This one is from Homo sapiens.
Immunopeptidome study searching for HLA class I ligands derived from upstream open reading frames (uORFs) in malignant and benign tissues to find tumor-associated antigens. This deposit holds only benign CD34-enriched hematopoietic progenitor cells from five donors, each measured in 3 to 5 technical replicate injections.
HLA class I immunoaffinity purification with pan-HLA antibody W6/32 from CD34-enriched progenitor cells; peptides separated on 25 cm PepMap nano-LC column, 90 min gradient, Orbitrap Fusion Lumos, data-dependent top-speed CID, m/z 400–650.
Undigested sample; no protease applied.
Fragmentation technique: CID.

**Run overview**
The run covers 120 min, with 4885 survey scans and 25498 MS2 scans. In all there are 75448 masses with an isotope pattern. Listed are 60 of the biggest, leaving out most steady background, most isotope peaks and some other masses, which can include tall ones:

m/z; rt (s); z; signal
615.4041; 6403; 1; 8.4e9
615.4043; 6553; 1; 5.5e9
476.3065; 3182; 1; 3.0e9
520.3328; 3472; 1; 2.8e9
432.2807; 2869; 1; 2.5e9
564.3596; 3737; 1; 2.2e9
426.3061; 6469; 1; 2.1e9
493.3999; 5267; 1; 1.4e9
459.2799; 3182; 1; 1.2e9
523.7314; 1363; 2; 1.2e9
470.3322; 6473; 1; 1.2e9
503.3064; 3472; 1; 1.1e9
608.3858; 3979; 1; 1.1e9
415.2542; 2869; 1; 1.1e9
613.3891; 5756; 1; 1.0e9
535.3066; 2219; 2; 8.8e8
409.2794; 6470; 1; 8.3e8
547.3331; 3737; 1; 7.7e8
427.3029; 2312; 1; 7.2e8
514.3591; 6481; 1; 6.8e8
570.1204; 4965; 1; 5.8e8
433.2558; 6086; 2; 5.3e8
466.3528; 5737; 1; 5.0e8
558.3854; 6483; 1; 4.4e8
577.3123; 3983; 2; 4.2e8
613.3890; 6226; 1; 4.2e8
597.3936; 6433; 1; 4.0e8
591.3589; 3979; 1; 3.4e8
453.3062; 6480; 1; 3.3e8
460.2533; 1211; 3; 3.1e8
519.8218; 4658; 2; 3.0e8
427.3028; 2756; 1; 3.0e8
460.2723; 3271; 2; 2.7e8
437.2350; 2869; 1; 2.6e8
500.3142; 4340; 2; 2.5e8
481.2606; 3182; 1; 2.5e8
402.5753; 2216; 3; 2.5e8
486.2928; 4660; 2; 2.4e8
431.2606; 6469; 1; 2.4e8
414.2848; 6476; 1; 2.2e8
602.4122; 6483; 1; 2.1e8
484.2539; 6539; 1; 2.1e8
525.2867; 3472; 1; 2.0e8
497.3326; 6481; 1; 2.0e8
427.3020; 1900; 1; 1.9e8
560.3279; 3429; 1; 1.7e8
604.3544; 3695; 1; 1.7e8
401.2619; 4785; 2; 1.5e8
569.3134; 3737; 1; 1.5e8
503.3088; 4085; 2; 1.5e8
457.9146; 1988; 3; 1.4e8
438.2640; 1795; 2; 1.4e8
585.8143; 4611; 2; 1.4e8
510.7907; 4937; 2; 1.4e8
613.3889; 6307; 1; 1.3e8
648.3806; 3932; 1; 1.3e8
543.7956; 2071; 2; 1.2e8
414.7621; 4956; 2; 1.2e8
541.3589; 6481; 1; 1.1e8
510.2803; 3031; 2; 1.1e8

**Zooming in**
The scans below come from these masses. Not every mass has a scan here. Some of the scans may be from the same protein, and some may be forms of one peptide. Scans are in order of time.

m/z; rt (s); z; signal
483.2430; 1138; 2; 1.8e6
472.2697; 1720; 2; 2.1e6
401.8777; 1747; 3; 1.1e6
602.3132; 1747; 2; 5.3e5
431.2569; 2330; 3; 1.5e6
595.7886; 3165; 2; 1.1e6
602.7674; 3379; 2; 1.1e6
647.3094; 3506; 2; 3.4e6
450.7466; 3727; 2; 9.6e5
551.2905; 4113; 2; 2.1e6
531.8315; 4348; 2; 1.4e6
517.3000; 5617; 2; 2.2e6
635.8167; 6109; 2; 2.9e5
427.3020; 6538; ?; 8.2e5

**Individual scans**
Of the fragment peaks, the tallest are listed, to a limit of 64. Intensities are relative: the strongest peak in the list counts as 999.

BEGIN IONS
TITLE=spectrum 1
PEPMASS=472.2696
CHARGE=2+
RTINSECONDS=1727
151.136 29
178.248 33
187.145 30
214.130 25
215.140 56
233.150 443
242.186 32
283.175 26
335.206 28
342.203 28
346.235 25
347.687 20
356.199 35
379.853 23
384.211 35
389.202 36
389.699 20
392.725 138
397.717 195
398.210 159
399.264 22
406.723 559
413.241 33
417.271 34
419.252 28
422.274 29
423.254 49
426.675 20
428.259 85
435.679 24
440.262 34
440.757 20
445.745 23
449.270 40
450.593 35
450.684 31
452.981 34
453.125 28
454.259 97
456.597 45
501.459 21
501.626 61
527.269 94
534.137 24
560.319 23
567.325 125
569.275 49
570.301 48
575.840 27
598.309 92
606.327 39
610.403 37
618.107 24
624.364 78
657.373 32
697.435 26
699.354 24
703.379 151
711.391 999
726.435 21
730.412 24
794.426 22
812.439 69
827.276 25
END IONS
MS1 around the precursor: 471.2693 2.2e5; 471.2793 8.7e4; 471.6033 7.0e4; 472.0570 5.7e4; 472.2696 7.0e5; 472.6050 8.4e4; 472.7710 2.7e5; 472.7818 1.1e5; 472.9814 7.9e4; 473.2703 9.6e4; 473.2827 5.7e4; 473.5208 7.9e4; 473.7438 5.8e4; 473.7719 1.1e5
Peak identities: 233.150 is y2 +TL, 346.235 is y3 +I, 417.271 is y4 +A, 730.412 is y7 +QGQ, 214.130 is b2 +GR, 527.269 is b5 +QGQ, 598.309 is b6 +A, 711.391 is b7 +I, 356.199 is b7^2, 812.439 is b8 +T, 406.723 is b8^2, 215.140 is y2-18, 399.264 is y4-18, 347.687 is b7-17^2, 794.426 is b8-18, 397.717 is b8-18^2, 398.210 is b8-17^2
Best candidate: GRQGQAITL
Chance of being right: 0.99
Alternatives: none in contention
Protein: Probable ATP-dependent RNA helicase DDX49 (DDX49, Q9Y6V7)

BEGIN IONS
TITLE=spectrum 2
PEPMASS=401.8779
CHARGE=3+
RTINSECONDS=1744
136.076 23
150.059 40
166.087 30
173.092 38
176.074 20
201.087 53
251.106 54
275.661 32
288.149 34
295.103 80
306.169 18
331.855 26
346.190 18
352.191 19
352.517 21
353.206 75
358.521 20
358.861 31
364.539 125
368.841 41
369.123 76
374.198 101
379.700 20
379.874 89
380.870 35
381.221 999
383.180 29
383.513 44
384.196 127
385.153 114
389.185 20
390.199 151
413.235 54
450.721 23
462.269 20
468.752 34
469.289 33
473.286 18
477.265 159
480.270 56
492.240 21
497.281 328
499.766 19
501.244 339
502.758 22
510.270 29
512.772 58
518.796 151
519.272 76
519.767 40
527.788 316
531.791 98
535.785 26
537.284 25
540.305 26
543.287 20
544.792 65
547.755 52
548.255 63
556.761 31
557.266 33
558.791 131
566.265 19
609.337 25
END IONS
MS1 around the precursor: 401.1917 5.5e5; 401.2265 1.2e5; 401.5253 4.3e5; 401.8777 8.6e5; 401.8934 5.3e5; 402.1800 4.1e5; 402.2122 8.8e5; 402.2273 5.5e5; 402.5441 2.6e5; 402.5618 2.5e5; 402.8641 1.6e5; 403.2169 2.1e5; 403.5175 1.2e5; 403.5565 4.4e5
Peak identities: 150.059 is y1 +M, 251.106 is y2 +T, 306.169 is b4^2, 413.235 is b6^2 +TI, 477.265 is b7^2 +Q, 527.788 is b8^2 +T, 352.191 is y6-18^2, 468.752 is b7-17^2, 519.272 is b8-17^2, 136.076 is Imm-Y
Best candidate: YRYKTIQTM
Chance of being right: 0.99
Alternatives: none in contention
Protein: Signal transducer and activator of transcription 4 (STAT4, Q14765)

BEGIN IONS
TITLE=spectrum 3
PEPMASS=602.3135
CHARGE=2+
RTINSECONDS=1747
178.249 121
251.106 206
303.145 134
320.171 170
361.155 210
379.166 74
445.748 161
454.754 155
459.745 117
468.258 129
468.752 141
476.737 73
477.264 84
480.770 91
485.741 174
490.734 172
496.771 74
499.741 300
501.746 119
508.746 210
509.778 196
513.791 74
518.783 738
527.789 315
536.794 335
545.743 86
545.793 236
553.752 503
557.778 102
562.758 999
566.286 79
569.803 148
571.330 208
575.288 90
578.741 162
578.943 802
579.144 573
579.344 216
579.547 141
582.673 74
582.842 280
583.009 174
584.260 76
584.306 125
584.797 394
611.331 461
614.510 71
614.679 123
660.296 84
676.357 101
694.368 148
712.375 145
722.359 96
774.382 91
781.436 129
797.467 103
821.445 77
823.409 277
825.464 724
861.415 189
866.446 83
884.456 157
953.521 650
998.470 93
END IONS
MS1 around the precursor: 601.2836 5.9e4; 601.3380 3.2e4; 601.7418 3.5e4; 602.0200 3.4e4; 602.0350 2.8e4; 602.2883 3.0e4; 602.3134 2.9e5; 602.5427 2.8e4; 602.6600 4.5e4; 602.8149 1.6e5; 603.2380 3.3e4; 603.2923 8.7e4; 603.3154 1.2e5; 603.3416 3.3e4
Same neutral mass as scan 2, in a different charge state and at about the same time. Shared peaks include scan 2's b7^2, b8^2 and y2.
Peak identities: 251.106 is y2 +TM, 379.166 is y3 +Q, 884.456 is y7, 320.171 is b2 +YR, 611.331 is b4 +YK, 712.375 is b5 +T, 825.464 is b6 +I, 953.521 is b7 +Q, 477.264 is b7^2, 527.789 is b8^2 +T, 361.155 is y3-18, 575.288 is y5-18, 866.446 is y7-18, 303.145 is b2-17, 694.368 is b5-18, 468.258 is b7-18^2, 468.752 is b7-17^2, 518.783 is b8-18^2, 797.467 is a6
Best candidate: YRYKTIQTM
Chance of being right: 0.99
Alternatives: none in contention
Protein: Signal transducer and activator of transcription 4 (STAT4, Q14765)

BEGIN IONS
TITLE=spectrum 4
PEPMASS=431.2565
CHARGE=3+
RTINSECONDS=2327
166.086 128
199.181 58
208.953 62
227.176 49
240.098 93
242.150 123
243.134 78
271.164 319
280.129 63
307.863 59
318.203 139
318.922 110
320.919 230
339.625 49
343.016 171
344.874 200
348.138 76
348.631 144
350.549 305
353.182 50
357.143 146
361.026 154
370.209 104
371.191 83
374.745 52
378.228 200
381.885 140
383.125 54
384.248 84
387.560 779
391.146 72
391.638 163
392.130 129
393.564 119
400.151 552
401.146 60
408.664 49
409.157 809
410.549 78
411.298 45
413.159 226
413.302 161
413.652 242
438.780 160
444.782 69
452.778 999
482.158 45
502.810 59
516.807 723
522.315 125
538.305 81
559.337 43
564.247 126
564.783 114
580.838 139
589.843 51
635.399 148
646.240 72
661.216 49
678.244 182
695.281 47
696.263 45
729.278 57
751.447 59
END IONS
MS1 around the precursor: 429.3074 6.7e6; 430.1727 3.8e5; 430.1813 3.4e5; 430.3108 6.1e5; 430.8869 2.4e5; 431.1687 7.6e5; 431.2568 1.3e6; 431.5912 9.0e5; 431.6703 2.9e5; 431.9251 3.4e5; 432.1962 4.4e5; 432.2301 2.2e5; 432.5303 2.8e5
Peak identities: 751.447 is y6, 271.164 is b4^2, 384.248 is b6^2 +LL, 452.778 is b7^2 +H, 516.807 is b8^2 +Q, 580.838 is b9^2 +Q, 242.150 is y2-18, 243.134 is y2-17, 370.209 is y3-18, 371.191 is y3-17
Best candidate: RRLDLLHQQL
Chance of being right: 0.90
Alternatives: none in contention
Protein: Serine/threonine-protein kinase N1 (PKN1, Q16512)

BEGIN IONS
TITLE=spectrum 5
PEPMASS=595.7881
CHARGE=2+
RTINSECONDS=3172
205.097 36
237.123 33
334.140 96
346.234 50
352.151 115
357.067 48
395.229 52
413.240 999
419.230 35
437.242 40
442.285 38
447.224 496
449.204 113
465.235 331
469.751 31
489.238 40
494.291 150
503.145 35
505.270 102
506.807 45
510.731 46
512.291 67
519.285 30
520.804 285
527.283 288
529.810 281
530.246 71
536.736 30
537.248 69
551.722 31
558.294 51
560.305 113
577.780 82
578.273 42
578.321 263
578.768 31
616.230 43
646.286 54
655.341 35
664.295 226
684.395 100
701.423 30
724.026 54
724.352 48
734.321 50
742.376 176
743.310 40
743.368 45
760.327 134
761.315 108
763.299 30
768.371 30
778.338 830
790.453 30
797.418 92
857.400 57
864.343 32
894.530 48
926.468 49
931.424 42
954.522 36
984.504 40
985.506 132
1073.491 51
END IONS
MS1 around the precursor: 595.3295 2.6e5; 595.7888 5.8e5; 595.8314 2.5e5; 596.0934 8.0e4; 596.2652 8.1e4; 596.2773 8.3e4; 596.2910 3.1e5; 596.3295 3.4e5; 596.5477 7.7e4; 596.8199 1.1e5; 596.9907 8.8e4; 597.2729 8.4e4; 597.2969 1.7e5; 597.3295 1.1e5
Peak identities: 413.240 is y4, 527.283 is y5 +N, 655.341 is y6 +Q, 742.376 is y7 +S, 857.400 is y8 +D, 449.204 is b4, 664.295 is b6 +SQ, 778.338 is b7 +N, 1073.491 is b10 +PPT, 395.229 is y4-18, 646.286 is b6-18, 760.327 is b7-18, 761.315 is b7-17
Best candidate: GLYDSQNPPTV
Chance of being right: 0.99
Alternatives: none in contention
Protein: Formin-binding protein 1 (FNBP1, Q96RU3)

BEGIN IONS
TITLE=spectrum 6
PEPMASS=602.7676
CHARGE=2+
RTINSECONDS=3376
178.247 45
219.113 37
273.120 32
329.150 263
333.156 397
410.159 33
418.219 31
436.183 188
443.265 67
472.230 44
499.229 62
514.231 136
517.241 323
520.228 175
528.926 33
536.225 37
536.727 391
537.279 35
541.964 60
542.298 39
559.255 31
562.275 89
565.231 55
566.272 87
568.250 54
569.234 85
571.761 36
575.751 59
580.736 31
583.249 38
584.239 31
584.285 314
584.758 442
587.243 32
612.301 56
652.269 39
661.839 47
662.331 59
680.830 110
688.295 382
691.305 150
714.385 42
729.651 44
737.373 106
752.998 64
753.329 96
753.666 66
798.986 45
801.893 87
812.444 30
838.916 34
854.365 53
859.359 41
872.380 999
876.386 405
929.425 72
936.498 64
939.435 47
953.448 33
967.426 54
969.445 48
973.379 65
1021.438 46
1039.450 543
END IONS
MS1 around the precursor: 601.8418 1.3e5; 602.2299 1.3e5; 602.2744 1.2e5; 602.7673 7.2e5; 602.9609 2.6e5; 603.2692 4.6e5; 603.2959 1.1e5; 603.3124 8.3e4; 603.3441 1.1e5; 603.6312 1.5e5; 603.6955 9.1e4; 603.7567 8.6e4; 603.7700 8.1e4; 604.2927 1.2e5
Peak identities: 329.150 is y2 +YF, 514.231 is y4 +GQ, 688.295 is y6 +SS, 872.380 is y8 +PS, 219.113 is b2 +FA, 333.156 is b3 +N, 517.241 is b5 +PS, 691.305 is b7 +SS, 876.386 is b9 +GQ, 1039.450 is b10 +Y, 583.249 is y5-18, 584.239 is y5-17, 854.365 is y8-18, 499.229 is b5-18, 587.243 is b6-17, 859.359 is b9-17, 1021.438 is b10-18, 273.120 is int SGQ, 436.183 is int SGQY
Best candidate: FANPSSSGQYF
Chance of being right: 0.99
Alternatives: none in contention
Protein: Serine/threonine-protein phosphatase 4 regulatory subunit 1 (PPP4R1, Q8TF05)

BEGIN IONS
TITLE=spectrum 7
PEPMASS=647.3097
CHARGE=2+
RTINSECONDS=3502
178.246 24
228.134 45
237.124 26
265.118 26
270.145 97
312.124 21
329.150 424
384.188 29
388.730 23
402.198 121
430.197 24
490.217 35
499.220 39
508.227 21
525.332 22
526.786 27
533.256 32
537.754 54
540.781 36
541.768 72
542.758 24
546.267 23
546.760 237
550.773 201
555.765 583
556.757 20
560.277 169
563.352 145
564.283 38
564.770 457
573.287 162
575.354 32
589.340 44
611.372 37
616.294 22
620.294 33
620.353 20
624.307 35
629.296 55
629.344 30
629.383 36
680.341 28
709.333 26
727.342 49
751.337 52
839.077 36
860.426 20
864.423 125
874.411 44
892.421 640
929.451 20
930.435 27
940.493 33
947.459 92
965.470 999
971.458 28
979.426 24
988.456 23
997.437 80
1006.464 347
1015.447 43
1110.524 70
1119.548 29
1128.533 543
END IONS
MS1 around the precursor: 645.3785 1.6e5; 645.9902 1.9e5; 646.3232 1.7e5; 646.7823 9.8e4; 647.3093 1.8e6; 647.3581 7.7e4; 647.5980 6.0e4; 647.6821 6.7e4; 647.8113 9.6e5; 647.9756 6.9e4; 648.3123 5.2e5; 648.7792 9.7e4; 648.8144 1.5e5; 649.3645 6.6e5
Peak identities: 329.150 is y2 +YF, 430.197 is y3 +T, 680.341 is y5 +HL, 892.421 is y7 +PD, 1006.464 is y8 +N, 1119.548 is y9 +I, 560.277 is y9^2, 402.198 is b4, 751.337 is b7 +PDH, 864.423 is b8 +L, 965.470 is b9 +T, 1128.533 is b10 +Y, 564.770 is b10^2, 874.411 is y7-18, 988.456 is y8-18, 270.145 is b3-18, 384.188 is b4-18, 947.459 is b9-18, 1110.524 is b10-18, 555.765 is b10-18^2, 228.134 is int IN, 237.124 is int TY-28, 265.118 is int TY, 727.342 is int PDHLTY
Best candidate: SSINPDHLTYF
Chance of being right: 0.99
Alternatives: none in contention
Protein: NEDD4-like E3 ubiquitin-protein ligase WWP2 (WWP2, O00308)

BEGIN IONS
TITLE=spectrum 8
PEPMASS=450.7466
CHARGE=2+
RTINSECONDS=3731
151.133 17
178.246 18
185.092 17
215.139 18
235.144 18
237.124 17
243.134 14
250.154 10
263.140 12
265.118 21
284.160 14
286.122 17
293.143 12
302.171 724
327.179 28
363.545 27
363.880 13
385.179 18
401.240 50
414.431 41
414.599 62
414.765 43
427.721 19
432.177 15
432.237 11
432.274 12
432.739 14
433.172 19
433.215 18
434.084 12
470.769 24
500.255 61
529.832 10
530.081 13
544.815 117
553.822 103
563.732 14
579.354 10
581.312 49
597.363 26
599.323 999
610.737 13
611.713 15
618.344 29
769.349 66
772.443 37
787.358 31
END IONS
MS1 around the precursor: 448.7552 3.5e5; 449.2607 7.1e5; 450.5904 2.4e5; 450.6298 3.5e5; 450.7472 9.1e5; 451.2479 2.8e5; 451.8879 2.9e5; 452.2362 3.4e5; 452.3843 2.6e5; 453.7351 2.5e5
Peak identities: 302.171 is y3 +PSV, 401.240 is y4 +V, 597.363 is y6 +PV, 500.255 is b5, 599.323 is b6 +V, 284.160 is y3-18, 579.354 is y6-18, 286.122 is b3-18, 581.312 is b6-18, 185.092 is int PS
Best candidate: ATMPVVPSV
Chance of being right: 0.90
Alternatives: none in contention
Protein: Endophilin-B2 (SH3GLB2, Q9NR46)

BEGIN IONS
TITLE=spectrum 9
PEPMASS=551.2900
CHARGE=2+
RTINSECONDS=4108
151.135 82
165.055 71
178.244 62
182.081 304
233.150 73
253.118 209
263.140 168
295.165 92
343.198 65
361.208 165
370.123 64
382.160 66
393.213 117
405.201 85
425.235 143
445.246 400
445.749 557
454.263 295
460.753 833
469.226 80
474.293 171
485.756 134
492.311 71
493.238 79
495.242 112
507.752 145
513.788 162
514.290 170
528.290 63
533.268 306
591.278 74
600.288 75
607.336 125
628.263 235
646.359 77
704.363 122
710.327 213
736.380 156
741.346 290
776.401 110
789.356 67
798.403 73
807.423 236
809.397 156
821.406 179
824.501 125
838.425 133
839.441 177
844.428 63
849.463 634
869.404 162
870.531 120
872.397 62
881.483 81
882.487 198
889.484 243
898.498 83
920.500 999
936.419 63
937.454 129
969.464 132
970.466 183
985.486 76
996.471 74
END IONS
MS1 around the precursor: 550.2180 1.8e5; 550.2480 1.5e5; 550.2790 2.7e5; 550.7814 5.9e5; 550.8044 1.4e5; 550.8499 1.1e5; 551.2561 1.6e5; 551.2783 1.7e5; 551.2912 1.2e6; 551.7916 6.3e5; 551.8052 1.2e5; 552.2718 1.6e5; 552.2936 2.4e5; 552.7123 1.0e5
Peak identities: 182.081 is y1 +Y, 253.118 is y2 +A, 495.242 is y4 +EI, 798.403 is y7 +FGV, 607.336 is b5, 736.380 is b6 +E, 849.463 is b7 +I, 425.235 is b7^2, 920.500 is b8 +A, 460.753 is b8^2, 295.165 is b5-18^2
Best candidate: FRFGVEIAY
Chance of being right: 0.99
Alternatives: none in contention
Protein: F-box DNA helicase 1 (FBH1, Q8NFZ0)
Apparently also in the isolation window: VYSDYLQTI/2 at m/z 551.28, with 233.150 is y2, 263.140 is b2, 361.208 is y3, 474.293 is y4, 628.263 is b5, 741.346 is b6, 869.404 is b7

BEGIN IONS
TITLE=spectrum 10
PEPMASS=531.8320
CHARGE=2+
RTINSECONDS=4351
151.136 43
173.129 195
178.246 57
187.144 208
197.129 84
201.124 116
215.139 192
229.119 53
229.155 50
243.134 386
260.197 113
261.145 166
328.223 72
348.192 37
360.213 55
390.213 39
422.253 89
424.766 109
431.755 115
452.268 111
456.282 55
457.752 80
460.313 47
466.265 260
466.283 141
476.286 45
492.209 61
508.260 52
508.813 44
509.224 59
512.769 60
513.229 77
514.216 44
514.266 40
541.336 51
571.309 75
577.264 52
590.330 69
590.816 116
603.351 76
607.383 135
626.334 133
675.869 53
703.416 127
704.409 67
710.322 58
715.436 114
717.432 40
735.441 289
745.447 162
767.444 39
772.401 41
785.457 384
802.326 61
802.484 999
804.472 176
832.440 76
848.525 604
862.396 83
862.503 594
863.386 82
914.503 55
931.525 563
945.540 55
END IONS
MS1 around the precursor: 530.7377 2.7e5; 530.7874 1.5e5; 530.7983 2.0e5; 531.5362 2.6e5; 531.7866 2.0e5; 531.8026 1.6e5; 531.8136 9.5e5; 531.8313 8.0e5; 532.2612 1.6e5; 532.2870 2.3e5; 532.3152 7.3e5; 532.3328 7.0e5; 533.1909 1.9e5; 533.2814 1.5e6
Peak identities: 260.197 is y2 +KL, 460.313 is y4 +TV, 607.383 is y5 +F, 735.441 is y6 +Q, 848.525 is y7 +I, 424.766 is y7^2, 215.139 is b2 +TL, 328.223 is b3 +I, 456.282 is b4 +Q, 603.351 is b5 +F, 466.283 is b8^2 +TVK, 717.432 is y6-18, 197.129 is b2-18, 785.457 is b7-18, 187.144 is a2, 476.286 is int FTVK
Best candidate: TLIQFTVKL
Chance of being right: 0.99
Alternatives: none in contention
Protein: Signal transducer and activator of transcription 4 (STAT4, Q14765)
Apparently also in the isolation window: SLFNKLVEL/2 at m/z 531.81, with 201.124 is b2, 261.145 is y2, 348.192 is b3, 360.213 is y3, 590.330 is b5, 703.416 is b6, 715.436 is y6, 802.484 is b7, 862.503 is y7, 931.525 is b8

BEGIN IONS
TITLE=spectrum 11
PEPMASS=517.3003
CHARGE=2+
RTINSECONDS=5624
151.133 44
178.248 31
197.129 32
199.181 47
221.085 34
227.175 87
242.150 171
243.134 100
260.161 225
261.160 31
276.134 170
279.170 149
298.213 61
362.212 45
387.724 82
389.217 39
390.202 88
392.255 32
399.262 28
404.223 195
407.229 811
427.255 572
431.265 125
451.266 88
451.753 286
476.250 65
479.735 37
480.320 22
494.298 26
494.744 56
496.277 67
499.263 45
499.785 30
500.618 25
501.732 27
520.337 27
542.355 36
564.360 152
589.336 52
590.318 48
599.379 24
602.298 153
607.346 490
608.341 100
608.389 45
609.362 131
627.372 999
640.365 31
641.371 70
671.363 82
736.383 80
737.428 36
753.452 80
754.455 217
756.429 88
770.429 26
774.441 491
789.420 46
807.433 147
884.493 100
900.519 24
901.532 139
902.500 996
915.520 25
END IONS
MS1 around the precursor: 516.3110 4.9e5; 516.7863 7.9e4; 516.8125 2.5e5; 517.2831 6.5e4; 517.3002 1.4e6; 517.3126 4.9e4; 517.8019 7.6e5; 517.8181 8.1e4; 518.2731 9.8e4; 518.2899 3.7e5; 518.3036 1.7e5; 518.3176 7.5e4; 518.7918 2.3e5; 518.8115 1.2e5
Peak identities: 260.161 is y2 +QL, 407.229 is y3 +F, 607.346 is y5 +SL, 736.383 is y6 +E, 807.433 is y7 +A, 227.175 is b2 +LL, 298.213 is b3 +A, 427.255 is b4 +E, 627.372 is b6 +SL, 774.441 is b7 +F, 902.500 is b8 +Q, 242.150 is y2-18, 243.134 is y2-17, 389.217 is y3-18, 390.202 is y3-17, 589.336 is y5-18, 590.318 is y5-17, 789.420 is y7-18, 496.277 is b5-18, 609.362 is b6-18, 756.429 is b7-18, 884.493 is b8-18, 199.181 is a2, 399.262 is a4, 599.379 is a6, 261.160 is int LF, 276.134 is int FQ, 476.250 is int SLFQ
Best candidate: LLAESLFQL
Chance of being right: 0.99
Alternatives: none in contention
Protein: Signal transducer and activator of transcription 4 (STAT4, Q14765)

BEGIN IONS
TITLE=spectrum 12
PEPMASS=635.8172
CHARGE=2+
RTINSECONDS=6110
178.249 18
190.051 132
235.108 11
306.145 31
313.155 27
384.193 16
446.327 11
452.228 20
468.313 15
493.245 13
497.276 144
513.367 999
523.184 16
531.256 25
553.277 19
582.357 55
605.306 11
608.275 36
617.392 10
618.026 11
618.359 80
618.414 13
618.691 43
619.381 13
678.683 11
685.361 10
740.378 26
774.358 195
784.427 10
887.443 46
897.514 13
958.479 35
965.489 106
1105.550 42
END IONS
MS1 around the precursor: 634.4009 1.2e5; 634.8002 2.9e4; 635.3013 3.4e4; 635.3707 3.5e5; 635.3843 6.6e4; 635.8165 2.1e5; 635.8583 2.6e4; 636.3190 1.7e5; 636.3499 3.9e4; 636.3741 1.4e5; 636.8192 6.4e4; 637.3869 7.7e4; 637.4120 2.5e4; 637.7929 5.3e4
Peak identities: 313.155 is y2 +FF, 384.193 is y3 +A, 497.276 is y4 +I, 740.378 is y6 +GW, 965.489 is y8 +PQ, 235.108 is b2 +AY, 306.145 is b3 +A, 531.256 is b5 +PQ, 774.358 is b7 +GW, 887.443 is b8 +I, 958.479 is b9 +A, 1105.550 is b10 +F
Best candidate: AYAPQGWIAFF
Chance of being right: 0.99
Alternatives: none in contention
Protein: Ubiquitin carboxyl-terminal hydrolase 33 (USP33, Q8TEY7)

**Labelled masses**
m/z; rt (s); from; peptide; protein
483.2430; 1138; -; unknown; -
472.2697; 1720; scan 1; GRQGQAITL; DDX49
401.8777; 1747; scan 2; YRYKTIQTM; STAT4
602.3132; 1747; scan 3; YRYKTIQTM; STAT4
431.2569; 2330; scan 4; RRLDLLHQQL; PKN1
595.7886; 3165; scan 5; GLYDSQNPPTV; FNBP1
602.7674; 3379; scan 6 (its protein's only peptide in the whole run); FANPSSSGQYF; PPP4R1 (rests on one peptide)
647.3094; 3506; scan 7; SSINPDHLTYF; WWP2
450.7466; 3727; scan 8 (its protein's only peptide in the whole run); ATMPVVPSV; SH3GLB2 (rests on one peptide)
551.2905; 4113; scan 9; FRFGVEIAY; FBH1
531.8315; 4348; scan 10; TLIQFTVKL; STAT4
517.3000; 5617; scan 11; LLAESLFQL; STAT4
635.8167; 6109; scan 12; AYAPQGWIAFF; USP33
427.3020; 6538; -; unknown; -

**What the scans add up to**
- Scans 2, 3, 10 and 11: 3 peptides of Signal transducer and activator of transcription 4 (STAT4, Q14765). These scans cover residues 173-181, 264-272 and 336-344 of its 748 residues.